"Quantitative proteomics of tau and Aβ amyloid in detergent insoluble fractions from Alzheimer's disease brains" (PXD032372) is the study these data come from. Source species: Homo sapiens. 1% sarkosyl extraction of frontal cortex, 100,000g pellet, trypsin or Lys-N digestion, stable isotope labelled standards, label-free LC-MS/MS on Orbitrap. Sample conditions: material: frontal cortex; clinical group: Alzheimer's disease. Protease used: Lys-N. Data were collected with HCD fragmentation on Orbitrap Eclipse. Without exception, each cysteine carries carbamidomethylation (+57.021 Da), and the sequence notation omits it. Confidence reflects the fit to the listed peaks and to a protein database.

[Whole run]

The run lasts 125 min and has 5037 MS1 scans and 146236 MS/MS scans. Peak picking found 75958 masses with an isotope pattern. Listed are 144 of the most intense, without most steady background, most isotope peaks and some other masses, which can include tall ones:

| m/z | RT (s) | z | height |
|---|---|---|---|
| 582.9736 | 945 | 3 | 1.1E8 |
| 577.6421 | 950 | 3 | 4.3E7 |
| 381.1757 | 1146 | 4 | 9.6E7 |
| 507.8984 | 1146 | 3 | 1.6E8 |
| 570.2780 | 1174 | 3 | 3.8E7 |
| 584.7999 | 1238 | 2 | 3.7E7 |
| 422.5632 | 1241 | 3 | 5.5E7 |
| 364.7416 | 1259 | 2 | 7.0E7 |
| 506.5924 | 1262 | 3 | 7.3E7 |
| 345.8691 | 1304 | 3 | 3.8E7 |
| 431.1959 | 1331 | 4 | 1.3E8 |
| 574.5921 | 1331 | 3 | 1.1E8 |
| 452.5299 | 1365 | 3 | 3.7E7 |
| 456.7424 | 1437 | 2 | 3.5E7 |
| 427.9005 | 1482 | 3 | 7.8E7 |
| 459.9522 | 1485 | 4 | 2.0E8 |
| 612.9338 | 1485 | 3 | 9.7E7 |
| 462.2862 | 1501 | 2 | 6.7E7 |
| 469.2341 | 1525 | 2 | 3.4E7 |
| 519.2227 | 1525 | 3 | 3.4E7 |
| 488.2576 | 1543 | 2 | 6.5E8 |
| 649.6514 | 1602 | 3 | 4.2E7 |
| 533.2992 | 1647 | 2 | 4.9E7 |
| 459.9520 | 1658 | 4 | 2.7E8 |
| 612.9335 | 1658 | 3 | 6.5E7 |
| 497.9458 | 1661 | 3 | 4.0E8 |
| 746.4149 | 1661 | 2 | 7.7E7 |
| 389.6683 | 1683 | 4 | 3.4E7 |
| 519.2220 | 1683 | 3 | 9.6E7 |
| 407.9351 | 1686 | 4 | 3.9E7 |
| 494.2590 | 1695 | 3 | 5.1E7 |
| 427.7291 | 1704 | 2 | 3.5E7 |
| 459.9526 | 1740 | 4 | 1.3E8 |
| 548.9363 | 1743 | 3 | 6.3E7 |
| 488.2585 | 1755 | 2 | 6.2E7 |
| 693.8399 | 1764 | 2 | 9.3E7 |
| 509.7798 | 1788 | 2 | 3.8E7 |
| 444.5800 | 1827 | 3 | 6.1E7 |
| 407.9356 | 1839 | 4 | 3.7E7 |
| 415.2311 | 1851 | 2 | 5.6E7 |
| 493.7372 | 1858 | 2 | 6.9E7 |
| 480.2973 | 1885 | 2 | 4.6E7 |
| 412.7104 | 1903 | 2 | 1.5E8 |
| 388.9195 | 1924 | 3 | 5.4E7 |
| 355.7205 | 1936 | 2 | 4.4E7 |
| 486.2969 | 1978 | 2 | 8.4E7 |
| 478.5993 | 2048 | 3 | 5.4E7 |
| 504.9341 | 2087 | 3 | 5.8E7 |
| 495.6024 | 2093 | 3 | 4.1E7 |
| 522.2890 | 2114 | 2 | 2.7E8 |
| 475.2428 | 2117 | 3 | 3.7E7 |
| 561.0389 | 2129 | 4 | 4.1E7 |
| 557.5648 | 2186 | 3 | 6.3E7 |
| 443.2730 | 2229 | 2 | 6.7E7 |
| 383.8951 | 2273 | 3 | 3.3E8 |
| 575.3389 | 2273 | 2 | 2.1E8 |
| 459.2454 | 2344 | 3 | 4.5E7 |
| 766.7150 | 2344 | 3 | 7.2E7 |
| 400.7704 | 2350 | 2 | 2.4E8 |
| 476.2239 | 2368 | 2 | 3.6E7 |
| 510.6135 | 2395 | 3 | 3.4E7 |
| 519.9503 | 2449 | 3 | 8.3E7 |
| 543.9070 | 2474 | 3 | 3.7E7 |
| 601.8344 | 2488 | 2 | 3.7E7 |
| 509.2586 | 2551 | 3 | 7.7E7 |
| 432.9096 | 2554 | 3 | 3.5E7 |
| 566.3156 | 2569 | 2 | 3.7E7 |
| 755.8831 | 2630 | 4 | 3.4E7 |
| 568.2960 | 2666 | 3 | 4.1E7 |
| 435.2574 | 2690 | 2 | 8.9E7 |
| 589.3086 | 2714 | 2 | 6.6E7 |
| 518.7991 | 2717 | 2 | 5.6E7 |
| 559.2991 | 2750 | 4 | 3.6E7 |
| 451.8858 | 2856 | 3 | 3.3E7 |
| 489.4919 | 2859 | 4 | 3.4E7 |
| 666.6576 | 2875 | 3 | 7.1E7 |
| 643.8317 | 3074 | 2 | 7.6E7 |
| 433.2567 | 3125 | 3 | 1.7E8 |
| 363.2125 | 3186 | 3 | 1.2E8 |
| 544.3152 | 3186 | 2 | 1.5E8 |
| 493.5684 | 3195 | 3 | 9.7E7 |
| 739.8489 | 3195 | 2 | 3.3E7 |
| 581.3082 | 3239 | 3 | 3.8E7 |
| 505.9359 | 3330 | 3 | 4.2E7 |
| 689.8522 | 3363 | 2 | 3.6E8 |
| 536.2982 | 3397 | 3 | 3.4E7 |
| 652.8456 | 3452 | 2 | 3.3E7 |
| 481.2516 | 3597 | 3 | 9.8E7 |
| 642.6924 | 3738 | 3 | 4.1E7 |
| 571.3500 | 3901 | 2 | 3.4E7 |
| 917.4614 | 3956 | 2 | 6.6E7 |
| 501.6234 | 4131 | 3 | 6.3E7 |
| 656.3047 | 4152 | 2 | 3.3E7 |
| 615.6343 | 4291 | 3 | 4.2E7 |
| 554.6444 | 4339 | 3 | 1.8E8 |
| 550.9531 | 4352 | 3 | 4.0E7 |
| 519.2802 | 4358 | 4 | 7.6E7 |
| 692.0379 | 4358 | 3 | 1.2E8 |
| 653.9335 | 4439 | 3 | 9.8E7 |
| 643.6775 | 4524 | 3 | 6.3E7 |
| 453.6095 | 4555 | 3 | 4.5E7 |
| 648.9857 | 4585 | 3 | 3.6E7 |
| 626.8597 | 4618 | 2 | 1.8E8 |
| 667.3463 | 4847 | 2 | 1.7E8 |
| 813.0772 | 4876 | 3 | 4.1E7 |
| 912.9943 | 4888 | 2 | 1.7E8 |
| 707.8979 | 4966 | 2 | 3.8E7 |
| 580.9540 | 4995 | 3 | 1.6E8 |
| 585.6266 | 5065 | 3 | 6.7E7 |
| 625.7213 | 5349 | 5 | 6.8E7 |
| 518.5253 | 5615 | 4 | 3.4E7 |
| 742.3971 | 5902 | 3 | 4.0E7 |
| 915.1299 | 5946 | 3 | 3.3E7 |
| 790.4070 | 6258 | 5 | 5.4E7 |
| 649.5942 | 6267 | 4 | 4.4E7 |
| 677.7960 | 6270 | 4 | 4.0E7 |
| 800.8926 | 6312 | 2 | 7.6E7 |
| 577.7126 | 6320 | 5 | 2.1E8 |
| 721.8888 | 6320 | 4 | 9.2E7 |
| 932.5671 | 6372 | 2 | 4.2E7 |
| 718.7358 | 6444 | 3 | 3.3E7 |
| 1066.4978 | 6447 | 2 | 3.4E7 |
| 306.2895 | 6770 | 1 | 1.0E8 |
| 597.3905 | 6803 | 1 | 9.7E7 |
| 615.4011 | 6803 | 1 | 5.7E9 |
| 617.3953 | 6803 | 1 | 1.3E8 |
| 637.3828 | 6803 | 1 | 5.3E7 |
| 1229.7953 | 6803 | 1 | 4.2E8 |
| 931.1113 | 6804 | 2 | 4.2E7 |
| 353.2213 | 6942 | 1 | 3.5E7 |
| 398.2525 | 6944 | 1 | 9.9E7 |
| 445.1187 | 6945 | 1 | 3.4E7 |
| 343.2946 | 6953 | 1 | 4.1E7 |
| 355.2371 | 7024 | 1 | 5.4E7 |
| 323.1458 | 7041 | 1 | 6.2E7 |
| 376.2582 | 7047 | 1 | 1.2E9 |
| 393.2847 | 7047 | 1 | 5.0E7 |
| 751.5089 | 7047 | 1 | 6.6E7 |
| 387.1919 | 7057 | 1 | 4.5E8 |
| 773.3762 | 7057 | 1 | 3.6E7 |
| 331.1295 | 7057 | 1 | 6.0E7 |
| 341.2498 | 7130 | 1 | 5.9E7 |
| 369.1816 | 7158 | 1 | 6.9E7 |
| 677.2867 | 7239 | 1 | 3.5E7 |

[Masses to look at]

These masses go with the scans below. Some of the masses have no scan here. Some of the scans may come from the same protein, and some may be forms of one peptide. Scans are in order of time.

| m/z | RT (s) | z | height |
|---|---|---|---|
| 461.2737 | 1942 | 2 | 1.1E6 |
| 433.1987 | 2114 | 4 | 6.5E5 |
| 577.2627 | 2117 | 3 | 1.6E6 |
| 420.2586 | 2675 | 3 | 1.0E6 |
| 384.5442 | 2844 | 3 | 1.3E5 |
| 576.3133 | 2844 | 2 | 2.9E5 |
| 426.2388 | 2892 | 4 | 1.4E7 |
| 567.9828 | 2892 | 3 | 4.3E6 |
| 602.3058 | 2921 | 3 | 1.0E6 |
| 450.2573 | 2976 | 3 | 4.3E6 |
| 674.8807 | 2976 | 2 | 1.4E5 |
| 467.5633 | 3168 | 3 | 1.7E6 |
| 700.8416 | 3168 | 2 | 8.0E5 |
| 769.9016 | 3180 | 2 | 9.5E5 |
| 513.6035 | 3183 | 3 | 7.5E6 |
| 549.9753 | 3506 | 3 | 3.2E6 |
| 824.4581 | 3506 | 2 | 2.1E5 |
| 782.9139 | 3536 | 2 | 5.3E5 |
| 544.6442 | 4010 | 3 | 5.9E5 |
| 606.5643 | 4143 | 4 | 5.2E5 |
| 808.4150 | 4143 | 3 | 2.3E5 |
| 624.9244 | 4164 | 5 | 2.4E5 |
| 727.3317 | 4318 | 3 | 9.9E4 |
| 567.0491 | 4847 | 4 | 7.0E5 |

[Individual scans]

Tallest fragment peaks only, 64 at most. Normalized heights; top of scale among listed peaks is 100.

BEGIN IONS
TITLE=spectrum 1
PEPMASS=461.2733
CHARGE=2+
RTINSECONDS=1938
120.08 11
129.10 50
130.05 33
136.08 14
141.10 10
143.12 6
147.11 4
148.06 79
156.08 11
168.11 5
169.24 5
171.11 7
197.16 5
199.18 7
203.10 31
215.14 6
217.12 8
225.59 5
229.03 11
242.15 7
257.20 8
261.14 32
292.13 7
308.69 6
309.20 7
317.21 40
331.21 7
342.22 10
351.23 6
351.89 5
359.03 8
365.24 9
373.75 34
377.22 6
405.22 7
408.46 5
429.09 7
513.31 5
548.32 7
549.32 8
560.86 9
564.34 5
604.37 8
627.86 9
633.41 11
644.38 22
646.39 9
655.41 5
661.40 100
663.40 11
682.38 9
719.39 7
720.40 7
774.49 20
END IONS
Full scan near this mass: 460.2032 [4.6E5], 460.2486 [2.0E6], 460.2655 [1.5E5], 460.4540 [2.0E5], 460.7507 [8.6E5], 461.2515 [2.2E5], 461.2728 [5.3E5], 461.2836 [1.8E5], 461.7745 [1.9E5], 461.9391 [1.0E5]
Top hit: KKYAGLLE [95%]
Peak annotations: {"661.40": "b(6)", "148.06": "y(1)", "130.05": "y(1)-H2O", "261.14": "y(2)", "644.38": "b(6)-NH3", "774.49": "b(7)", "136.08": "Y immonium", "257.20": "b(2)", "548.32": "b(5)", "242.15": "int(AGL)", "292.13": "int(YAG)", "171.11": "int(GL)", "331.21": "b(6)^2", "143.12": "int(GL-CO)"}

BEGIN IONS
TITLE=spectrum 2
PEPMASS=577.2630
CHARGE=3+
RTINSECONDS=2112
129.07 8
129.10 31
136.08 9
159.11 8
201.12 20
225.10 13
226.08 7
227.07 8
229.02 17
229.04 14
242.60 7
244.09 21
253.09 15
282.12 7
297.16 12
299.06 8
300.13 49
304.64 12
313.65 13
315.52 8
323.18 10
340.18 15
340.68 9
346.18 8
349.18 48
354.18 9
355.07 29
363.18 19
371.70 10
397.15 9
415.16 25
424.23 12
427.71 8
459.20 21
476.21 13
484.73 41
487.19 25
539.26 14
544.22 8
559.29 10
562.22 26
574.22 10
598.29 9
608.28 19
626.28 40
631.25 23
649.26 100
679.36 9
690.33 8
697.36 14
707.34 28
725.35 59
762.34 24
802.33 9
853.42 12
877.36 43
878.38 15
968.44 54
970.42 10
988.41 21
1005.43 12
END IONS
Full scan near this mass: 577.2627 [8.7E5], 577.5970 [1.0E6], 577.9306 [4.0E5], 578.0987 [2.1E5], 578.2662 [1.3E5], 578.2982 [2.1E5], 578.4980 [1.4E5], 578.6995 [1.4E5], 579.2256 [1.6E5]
Top hit: KGHTDSVQDISFDHSG [99%]
Peak annotations: {"649.26": "y(6)", "725.35": "b(7)", "968.44": "b(9)", "300.13": "y(3)", "877.36": "y(8)", "484.73": "b(9)^2", "626.28": "b(6)", "707.34": "b(7)-H2O", "562.22": "y(5)", "415.16": "y(4)", "487.19": "int(SFDH)", "762.34": "y(7)", "631.25": "y(6)-H2O", "244.09": "int(QD)", "988.41": "y(9)-NH3", "201.12": "int(IS)", "608.28": "b(6)-H2O", "363.18": "b(7)^2", "253.09": "int(DH)", "539.26": "b(5)", "697.36": "a(7)", "225.10": "int(HS)", "476.21": "b(9)-NH3^2", "313.65": "b(6)^2", "304.64": "b(6)-H2O^2", "1005.43": "y(9)", "424.23": "b(4)", "853.42": "b(8)", "323.18": "b(3)", "354.18": "b(7)-H2O^2", "397.15": "y(4)-H2O", "544.22": "y(5)-H2O", "282.12": "y(3)-H2O"}

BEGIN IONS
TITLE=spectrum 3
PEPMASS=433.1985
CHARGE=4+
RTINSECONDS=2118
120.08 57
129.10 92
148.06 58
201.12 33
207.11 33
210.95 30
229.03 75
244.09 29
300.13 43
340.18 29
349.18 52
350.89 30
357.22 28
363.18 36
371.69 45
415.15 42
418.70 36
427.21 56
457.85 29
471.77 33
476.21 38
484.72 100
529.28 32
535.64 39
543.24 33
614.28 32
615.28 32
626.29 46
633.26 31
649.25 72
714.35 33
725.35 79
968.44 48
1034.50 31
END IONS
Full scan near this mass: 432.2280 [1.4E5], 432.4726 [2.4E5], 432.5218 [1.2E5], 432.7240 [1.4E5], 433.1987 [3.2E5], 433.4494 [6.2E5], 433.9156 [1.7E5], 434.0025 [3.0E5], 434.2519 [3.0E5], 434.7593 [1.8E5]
Same neutral mass as scan 2, in a different charge state and at about the same time. Recurring here: scan 2's b(6), b(7), b(7)^2, b(9), b(9)^2, y(3), y(4) and y(6).
Top hit: KGHTDSVQDISFDHSG [90%]
Peak annotations: {"484.72": "b(9)^2", "725.35": "b(7)", "649.25": "y(6)", "120.08": "F immonium", "427.21": "b(8)^2", "968.44": "b(9)", "626.29": "b(6)", "300.13": "y(3)", "415.15": "y(4)", "476.21": "b(9)-NH3^2", "363.18": "b(7)^2", "201.12": "int(IS)", "244.09": "int(QD)"}

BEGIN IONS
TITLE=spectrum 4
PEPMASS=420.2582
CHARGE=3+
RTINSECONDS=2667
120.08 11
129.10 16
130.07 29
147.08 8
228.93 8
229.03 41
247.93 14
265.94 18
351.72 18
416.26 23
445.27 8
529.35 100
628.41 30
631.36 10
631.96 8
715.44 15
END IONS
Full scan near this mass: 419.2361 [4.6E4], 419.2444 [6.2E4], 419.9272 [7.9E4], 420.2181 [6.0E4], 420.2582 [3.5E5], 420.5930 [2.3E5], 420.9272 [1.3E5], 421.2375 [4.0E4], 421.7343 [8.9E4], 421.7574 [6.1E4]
Top hit: KKWTSVIRLQ [99%]
Peak annotations: {"529.35": "y(4)", "628.41": "y(5)", "416.26": "y(3)", "129.10": "b(2)^2", "715.44": "y(6)", "631.36": "b(5)", "147.08": "y(1)"}

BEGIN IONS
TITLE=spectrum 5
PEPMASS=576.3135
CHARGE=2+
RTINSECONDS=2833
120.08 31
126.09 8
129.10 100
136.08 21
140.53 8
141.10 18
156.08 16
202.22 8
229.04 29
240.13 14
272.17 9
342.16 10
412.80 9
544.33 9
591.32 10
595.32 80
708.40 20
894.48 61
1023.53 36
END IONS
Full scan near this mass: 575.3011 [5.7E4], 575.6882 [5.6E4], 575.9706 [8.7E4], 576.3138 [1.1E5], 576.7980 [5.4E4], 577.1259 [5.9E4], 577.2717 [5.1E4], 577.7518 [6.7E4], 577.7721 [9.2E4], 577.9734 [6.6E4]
Top hit: KEWIPRPPE [99%]
Peak annotations: {"595.32": "y(5)", "894.48": "y(7)", "1023.53": "y(8)", "708.40": "y(6)", "240.13": "b(2)-H2O", "342.16": "y(3)"}

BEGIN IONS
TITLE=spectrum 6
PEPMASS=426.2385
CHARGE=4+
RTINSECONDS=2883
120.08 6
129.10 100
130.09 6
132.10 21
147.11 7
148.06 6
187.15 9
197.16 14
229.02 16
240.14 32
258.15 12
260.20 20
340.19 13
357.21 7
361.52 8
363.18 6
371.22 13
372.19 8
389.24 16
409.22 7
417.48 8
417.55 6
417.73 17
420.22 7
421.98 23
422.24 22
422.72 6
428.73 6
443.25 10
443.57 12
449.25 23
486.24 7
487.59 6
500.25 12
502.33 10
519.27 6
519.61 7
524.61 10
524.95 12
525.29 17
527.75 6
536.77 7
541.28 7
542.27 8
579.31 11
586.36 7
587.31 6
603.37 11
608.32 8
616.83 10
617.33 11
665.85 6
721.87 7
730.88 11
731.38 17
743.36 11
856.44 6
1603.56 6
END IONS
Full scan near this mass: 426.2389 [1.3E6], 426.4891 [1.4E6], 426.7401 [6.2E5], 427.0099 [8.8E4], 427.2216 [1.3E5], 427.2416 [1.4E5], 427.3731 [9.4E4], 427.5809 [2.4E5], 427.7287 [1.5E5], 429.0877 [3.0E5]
Top hit: KLDLRDDKDTIEKL [99%]
Peak annotations: {"449.25": "y(11)^3", "421.98": "precursor-NH3^4", "422.24": "precursor-NH3^4 isotope", "132.10": "y(1)", "260.20": "y(2)", "525.29": "y(13)^3", "731.38": "y(12)^2 isotope", "389.24": "y(3)", "371.22": "y(3)-H2O", "340.19": "b(3)-NH3", "500.25": "int(DLRD)", "617.33": "y(10)^2 isotope", "603.37": "y(5)", "730.88": "y(12)^2", "502.33": "y(4)", "616.83": "y(10)^2", "357.21": "b(3)", "721.87": "b(12)^2", "420.22": "b(7)-NH3^2", "541.28": "b(9)-H2O^2", "428.73": "b(7)^2", "487.59": "y(12)^3"}

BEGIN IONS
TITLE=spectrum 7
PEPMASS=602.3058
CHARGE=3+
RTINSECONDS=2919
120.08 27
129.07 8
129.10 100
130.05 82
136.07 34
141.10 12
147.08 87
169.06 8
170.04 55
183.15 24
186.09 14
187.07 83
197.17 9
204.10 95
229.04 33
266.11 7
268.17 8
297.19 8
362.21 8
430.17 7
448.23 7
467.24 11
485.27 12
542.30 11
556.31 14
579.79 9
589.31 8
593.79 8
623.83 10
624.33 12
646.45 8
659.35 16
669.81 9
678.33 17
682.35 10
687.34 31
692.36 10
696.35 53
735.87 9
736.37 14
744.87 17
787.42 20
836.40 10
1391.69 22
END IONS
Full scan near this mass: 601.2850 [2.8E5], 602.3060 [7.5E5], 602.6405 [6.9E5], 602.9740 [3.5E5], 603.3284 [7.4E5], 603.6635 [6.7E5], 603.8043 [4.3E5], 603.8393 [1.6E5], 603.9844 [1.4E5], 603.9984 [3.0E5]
Top hit: KLNEAKEEFTSGGPLGQ [90%]
Peak annotations: {"204.10": "y(2)", "147.08": "y(1)", "187.07": "y(2)-NH3", "130.05": "y(1)-NH3", "696.35": "b(13)^2", "687.34": "b(13)-H2O^2", "120.08": "F immonium", "1391.69": "b(13)", "744.87": "b(14)^2", "736.37": "b(14)-NH3^2", "556.31": "b(5)", "186.09": "y(2)-H2O", "485.27": "b(4)", "735.87": "b(14)-H2O^2", "129.07": "y(1)-H2O", "268.17": "int(GPL)"}

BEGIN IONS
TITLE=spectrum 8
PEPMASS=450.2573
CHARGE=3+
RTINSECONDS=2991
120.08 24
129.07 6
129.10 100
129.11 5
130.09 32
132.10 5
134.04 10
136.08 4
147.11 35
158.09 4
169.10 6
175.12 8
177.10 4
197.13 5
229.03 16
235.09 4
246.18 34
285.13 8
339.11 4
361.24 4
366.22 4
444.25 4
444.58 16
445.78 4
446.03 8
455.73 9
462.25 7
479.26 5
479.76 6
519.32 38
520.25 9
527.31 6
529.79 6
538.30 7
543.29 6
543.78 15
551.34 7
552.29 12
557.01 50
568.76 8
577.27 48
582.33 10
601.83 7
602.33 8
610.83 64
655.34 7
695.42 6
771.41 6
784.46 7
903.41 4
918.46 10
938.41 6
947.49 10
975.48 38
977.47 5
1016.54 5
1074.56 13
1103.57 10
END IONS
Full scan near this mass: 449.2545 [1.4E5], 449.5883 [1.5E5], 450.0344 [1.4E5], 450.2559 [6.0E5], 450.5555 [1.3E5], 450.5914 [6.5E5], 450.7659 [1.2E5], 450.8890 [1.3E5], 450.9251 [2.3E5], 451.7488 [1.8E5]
Top hit: KGFGDRLLSEVK [90%]
Peak annotations: {"129.10": "y(1)-H2O", "610.83": "y(11)^2", "147.11": "y(1)", "246.18": "y(2)", "130.09": "y(1)-NH3", "120.08": "F immonium", "444.58": "precursor-NH3^3", "543.78": "b(10)-NH3^2", "552.29": "b(10)^2", "1103.57": "b(10)", "582.33": "y(10)^2", "602.33": "y(11)-NH3^2", "462.25": "y(4)", "601.83": "b(11)^2", "543.29": "b(10)-H2O^2", "169.10": "b(2)-NH3", "479.76": "b(9)-NH3^2 isotope", "129.11": "R immonium", "479.26": "b(9)-NH3^2", "444.25": "b(8)^2", "158.09": "b(3)-H2O^2"}

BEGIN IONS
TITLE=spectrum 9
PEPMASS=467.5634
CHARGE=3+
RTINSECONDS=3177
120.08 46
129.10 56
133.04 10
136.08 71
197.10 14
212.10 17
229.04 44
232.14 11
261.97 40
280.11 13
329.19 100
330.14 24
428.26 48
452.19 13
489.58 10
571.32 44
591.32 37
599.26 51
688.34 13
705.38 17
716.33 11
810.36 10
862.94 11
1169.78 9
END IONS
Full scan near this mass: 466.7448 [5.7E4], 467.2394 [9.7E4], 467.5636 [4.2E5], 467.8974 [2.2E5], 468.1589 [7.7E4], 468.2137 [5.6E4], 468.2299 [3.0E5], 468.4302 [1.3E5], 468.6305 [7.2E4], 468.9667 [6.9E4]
Top hit: KYCFPNYVGRP [99%]
Peak annotations: {"329.19": "y(3)", "136.08": "Y immonium", "599.26": "b(4)", "428.26": "y(4)", "120.08": "F immonium", "591.32": "y(5)", "212.10": "int(PN)", "688.34": "y(6)-NH3", "452.19": "b(3)", "810.36": "b(6)", "133.04": "C(cam) immonium"}

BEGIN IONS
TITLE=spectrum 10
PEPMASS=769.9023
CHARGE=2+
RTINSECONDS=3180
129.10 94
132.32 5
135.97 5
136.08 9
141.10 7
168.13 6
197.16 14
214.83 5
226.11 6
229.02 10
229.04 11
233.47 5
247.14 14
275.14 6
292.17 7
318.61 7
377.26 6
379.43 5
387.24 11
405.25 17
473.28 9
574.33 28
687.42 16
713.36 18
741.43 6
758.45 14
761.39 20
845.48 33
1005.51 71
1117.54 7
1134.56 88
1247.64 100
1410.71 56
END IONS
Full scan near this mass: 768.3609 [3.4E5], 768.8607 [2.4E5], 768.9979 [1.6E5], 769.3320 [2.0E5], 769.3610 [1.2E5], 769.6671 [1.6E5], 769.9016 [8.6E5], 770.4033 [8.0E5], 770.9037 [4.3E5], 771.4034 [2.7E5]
Top hit: KYLECSALTQRGL [99%]
Peak annotations: {"1247.64": "y(11)", "1134.56": "y(10)", "1005.51": "y(9)", "1410.71": "y(12)", "845.48": "y(8)", "574.33": "y(5)", "761.39": "precursor-NH3^2", "405.25": "b(3)", "687.42": "y(6)", "758.45": "y(7)", "387.24": "b(3)-H2O", "136.08": "Y immonium", "473.28": "y(4)", "1117.54": "y(10)-NH3", "292.17": "b(2)", "377.26": "a(3)", "275.14": "b(2)-NH3", "741.43": "y(7)-NH3"}

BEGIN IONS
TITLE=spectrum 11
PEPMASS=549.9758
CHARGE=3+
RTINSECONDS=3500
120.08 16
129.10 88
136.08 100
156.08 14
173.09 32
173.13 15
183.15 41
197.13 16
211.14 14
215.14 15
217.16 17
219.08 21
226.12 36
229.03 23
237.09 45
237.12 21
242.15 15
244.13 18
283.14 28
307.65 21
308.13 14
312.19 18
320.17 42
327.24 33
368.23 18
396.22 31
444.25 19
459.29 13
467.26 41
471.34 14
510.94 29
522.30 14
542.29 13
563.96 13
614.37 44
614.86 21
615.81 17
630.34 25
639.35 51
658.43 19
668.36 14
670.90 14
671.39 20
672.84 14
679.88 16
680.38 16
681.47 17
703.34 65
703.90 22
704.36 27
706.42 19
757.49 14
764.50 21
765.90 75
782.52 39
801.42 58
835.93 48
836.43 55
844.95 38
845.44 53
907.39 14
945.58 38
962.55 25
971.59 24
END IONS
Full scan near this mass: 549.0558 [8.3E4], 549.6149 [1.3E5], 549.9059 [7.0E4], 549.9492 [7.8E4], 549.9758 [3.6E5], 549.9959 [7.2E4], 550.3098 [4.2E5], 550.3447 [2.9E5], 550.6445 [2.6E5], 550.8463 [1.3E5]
Top hit: KKLTPITYPQGLAM[+15.9949]A [99%]
Peak annotations: {"136.08": "Y immonium", "129.10": "b(2)^2", "703.34": "y(7)", "639.35": "y(7)-CH4SO", "237.09": "y(2)", "614.37": "b(11)^2", "467.26": "int(PQGLA)", "782.52": "b(7)", "945.58": "b(8)", "173.09": "y(2)-CH4SO", "396.22": "int(PQGL)", "283.14": "int(PQG)", "764.50": "b(7)-H2O", "219.08": "y(2)-H2O", "706.42": "b(13)^2", "312.19": "int(LTP)", "244.13": "y(3)-CH4SO", "681.47": "b(6)", "242.15": "int(GLA)", "670.90": "b(12)^2", "471.34": "b(4)", "308.13": "y(3)"}

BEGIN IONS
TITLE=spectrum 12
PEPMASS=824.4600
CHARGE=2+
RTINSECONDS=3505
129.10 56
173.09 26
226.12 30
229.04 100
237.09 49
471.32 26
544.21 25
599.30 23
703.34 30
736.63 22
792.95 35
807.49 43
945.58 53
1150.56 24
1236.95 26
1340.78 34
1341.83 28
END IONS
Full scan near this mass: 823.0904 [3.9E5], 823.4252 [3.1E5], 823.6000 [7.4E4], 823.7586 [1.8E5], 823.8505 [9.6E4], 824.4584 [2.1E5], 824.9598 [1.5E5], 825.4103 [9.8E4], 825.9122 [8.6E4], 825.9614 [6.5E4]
The same neutral mass as scan 11, in a different charge state and at about the same time. The peaks in common include that scan's b(8), y(2) and y(7).
Top hit: KKLTPITYPQGLAM[+15.9949]A [90%]
Peak annotations: {"945.58": "b(8)", "237.09": "y(2)", "1340.78": "b(12)", "703.34": "y(7)", "471.32": "b(4)", "173.09": "y(2)-CH4SO"}

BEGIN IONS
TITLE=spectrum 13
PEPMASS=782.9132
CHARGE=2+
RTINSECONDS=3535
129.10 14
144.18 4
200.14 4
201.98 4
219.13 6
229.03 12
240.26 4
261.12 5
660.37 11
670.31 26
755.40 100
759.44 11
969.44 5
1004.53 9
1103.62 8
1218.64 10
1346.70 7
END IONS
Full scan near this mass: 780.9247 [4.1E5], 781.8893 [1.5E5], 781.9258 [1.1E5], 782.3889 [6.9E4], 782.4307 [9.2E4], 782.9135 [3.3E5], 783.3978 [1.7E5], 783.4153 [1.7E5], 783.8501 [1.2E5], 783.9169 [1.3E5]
Top hit: KTAPYVVTGSVDQTV [90%]
Peak annotations: {"660.37": "b(6)", "759.44": "b(7)", "1218.64": "b(12)", "1004.53": "b(10)", "1103.62": "b(11)", "1346.70": "b(13)", "219.13": "y(2)"}

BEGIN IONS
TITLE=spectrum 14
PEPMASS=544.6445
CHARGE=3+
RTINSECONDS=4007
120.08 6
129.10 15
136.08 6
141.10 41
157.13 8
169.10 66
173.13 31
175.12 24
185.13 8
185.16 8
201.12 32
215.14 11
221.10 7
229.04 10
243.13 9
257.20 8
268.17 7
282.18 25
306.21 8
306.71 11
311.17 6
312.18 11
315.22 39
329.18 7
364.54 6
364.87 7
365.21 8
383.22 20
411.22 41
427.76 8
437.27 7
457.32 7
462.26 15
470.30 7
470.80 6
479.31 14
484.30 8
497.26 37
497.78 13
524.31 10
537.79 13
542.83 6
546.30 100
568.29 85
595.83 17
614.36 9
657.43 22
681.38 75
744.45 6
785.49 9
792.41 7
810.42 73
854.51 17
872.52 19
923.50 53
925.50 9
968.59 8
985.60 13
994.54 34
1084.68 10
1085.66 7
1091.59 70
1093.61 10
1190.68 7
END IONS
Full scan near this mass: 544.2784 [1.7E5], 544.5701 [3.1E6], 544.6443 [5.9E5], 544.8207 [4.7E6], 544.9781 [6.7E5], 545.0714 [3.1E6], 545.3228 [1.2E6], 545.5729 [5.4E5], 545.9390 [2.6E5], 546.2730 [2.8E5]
Top hit: IQSIVPALEIANAHR [90%]
Peak annotations: {"546.30": "y(10)^2", "568.29": "y(5)", "681.38": "y(6)", "810.42": "y(7)", "1091.59": "y(10)", "169.10": "int(PA)", "923.50": "y(8)", "141.10": "int(PA-CO)", "411.22": "int(PALE)", "497.26": "y(4)", "994.54": "y(9)", "201.12": "int(SI)", "173.13": "int(SI-CO)", "282.18": "int(PAL)", "175.12": "y(1)", "595.83": "y(11)^2", "462.26": "y(8)^2", "497.78": "y(9)^2", "537.79": "y(10)-NH3^2", "312.18": "y(2)", "215.14": "int(LE-CO)", "524.31": "b(5)-NH3", "243.13": "int(LE)", "157.13": "int(AL-CO)", "185.13": "int(AL)", "329.18": "b(3)", "268.17": "int(VPA)", "792.41": "y(7)-H2O", "311.17": "b(3)-H2O"}

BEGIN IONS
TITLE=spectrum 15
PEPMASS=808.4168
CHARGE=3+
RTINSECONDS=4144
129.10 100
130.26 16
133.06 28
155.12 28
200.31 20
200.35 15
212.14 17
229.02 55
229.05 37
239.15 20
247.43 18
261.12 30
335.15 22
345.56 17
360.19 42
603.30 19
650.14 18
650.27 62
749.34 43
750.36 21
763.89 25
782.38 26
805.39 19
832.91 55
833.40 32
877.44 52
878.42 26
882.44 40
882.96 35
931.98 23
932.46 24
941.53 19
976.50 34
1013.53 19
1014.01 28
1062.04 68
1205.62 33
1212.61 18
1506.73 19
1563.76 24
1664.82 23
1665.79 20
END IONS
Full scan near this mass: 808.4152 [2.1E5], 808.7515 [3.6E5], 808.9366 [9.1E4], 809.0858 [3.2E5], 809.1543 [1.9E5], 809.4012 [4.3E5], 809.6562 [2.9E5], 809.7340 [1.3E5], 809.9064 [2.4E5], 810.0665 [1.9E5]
Top hit: KTAPYVVTGSVDQTVKVWECR [99%]
Peak annotations: {"1062.04": "y(18)^2", "650.27": "y(4)", "832.91": "y(14)^2", "877.44": "y(6)", "749.34": "y(5)", "360.19": "int(PYV)", "882.44": "y(15)^2", "976.50": "y(7)", "1205.62": "y(9)", "261.12": "int(PY)", "782.38": "y(13)^2", "1563.76": "y(13)", "1664.82": "y(14)", "931.98": "y(16)^2", "335.15": "y(2)", "603.30": "y(9)^2", "1506.73": "y(12)", "212.14": "b(2)-H2O"}

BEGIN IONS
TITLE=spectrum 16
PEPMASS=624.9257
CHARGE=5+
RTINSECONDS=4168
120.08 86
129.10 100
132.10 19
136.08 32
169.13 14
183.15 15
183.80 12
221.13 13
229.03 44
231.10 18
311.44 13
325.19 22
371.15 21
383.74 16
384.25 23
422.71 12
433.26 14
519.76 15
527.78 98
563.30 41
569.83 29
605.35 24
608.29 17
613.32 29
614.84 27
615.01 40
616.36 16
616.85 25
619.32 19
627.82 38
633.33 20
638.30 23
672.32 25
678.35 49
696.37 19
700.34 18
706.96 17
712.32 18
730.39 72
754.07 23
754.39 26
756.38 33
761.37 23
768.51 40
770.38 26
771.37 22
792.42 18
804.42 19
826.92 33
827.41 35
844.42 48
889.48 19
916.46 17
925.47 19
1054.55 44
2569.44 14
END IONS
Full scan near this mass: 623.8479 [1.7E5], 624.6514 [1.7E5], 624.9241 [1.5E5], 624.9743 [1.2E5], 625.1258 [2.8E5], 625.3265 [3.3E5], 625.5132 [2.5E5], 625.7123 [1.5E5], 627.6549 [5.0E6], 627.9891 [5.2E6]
Top hit: KDQLQTFSEEHPVLLTEAPLNPSKNRE [90%]
Peak annotations: {"527.78": "y(9)^2", "120.08": "F immonium", "730.39": "y(6)", "678.35": "y(12)^2", "844.42": "y(7)", "1054.55": "y(9)", "563.30": "y(10)^2", "627.82": "y(11)^2", "827.41": "y(7)-NH3", "826.92": "b(14)^2", "770.38": "b(13)^2", "672.32": "b(11)^2", "754.07": "y(20)^3", "761.37": "b(13)-H2O^2", "325.19": "int(PLN)", "633.33": "y(5)", "925.47": "b(16)-NH3^2", "619.32": "y(11)-NH3^2", "696.37": "b(6)-H2O", "889.48": "y(16)^2", "712.32": "b(12)-NH3^2", "231.10": "int(TE)", "422.71": "y(7)^2"}

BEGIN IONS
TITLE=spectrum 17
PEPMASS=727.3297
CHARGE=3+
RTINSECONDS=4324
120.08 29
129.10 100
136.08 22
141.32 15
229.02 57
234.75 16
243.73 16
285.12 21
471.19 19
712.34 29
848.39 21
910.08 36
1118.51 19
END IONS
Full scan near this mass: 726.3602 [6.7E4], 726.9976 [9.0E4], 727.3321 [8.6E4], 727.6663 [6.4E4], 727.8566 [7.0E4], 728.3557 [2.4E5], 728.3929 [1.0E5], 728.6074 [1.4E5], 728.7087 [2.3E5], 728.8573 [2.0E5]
Top hit: KGFESPSDNSSAM[+15.9949]LLQWHE at M+1 [60%]
Peak annotations: {"712.34": "y(5)", "120.08": "F immonium", "285.12": "y(2)", "848.39": "b(8)", "471.19": "y(3)"}

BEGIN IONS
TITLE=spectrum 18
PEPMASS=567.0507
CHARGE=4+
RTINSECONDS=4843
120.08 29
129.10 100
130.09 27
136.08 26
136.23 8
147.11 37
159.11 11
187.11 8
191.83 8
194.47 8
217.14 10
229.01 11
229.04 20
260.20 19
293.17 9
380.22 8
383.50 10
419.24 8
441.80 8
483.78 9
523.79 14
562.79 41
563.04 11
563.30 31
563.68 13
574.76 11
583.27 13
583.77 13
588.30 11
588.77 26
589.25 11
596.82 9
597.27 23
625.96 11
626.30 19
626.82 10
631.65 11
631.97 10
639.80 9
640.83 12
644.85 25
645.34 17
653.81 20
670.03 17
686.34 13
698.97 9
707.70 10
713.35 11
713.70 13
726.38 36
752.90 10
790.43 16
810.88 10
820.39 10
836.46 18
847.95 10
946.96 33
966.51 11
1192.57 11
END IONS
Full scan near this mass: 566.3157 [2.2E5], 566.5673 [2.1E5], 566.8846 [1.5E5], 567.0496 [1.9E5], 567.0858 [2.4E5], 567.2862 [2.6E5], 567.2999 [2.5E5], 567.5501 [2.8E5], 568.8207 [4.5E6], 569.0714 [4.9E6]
Top hit: KEAELDKYLECRVEEIIK [99%]
Peak annotations: {"129.10": "y(1)-H2O", "562.79": "precursor-NH3^4", "147.11": "y(1)", "726.38": "y(11)^2", "946.96": "b(15)^2", "130.09": "y(1)-NH3", "136.08": "Y immonium", "644.85": "y(10)^2", "260.20": "y(2)", "670.03": "y(16)^3", "790.43": "y(12)^2", "523.79": "y(8)^2", "686.34": "b(6)", "631.65": "b(15)^3", "563.04": "precursor-NH3^4 isotope", "588.30": "y(9)^2", "847.95": "y(13)^2"}

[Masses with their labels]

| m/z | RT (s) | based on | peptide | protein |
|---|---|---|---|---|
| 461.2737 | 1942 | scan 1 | KKYAGLLE | PAFAH1B1 |
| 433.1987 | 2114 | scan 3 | KGHTDSVQDISFDHSG | PAFAH1B1 |
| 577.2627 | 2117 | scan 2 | KGHTDSVQDISFDHSG | PAFAH1B1 |
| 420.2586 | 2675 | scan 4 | KKWTSVIRLQ | PAFAH1B1 |
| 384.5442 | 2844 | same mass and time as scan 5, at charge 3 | KEWIPRPPE | PAFAH1B1 |
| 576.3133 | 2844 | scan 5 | KEWIPRPPE | PAFAH1B1 |
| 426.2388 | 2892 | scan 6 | KLDLRDDKDTIEKL | RAC1 (or a close relative) |
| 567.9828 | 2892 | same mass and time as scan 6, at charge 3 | KLDLRDDKDTIEKL | RAC1 (or a close relative) |
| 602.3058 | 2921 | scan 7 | KLNEAKEEFTSGGPLGQ | PAFAH1B1 |
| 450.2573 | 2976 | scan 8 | KGFGDRLLSEVK | ACTR1B (or a close relative) |
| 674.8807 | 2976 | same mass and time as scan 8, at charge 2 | KGFGDRLLSEVK | ACTR1B (or a close relative) |
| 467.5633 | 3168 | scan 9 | KYCFPNYVGRP | ACTR1B (or a close relative) |
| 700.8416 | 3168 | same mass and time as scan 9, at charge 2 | KYCFPNYVGRP | ACTR1B (or a close relative) |
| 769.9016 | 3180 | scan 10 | KYLECSALTQRGL | RAC1 (or a close relative) |
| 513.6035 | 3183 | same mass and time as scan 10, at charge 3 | KYLECSALTQRGL | RAC1 (or a close relative) |
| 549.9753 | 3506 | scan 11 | KKLTPITYPQGLAM[+15.9949]A | RAC1 |
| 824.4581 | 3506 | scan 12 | KKLTPITYPQGLAM[+15.9949]A | RAC1 |
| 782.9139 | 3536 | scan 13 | KTAPYVVTGSVDQTV | PAFAH1B1 |
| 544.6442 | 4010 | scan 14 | IQSIVPALEIANAHR | HSPD1 |
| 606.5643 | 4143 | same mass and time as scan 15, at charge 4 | KTAPYVVTGSVDQTVKVWECR | PAFAH1B1 |
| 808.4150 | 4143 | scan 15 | KTAPYVVTGSVDQTVKVWECR | PAFAH1B1 |
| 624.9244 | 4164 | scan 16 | KDQLQTFSEEHPVLLTEAPLNPSKNRE | ACTR1B |
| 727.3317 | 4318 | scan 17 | KGFESPSDNSSAM[+15.9949]LLQWHE at M+1 (uncertain) | ARPC5, if the peptide is right |
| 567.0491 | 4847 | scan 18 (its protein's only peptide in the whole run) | KEAELDKYLECRVEEIIK | PPM1A (rests on one peptide) |

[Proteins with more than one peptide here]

- Scans 1, 2, 3, 4, 5, 7, 13 and 15: 7 peptides of Platelet-activating factor acetylhydrolase IB subunit beta (PAFAH1B1, P43034). These scans cover residues 45-62, 71-87, 92-100, 147-162 and 390-410 of its 410 residues.
- Scans 6, 10, 11 and 12: 3 peptides of Ras-related C3 botulinum toxin substrate 1 (RAC1, P63000). These scans cover residues 116-129, 132-146 and 153-165 of its 192 residues. 2 of the peptides could also come from a close relative.
- Scans 8, 9 and 16: 3 peptides of Beta-centractin (ACTR1B, P42025). These scans cover residues 32-42, 96-122 and 308-319 of its 376 residues. 2 of the peptides could also come from a close relative.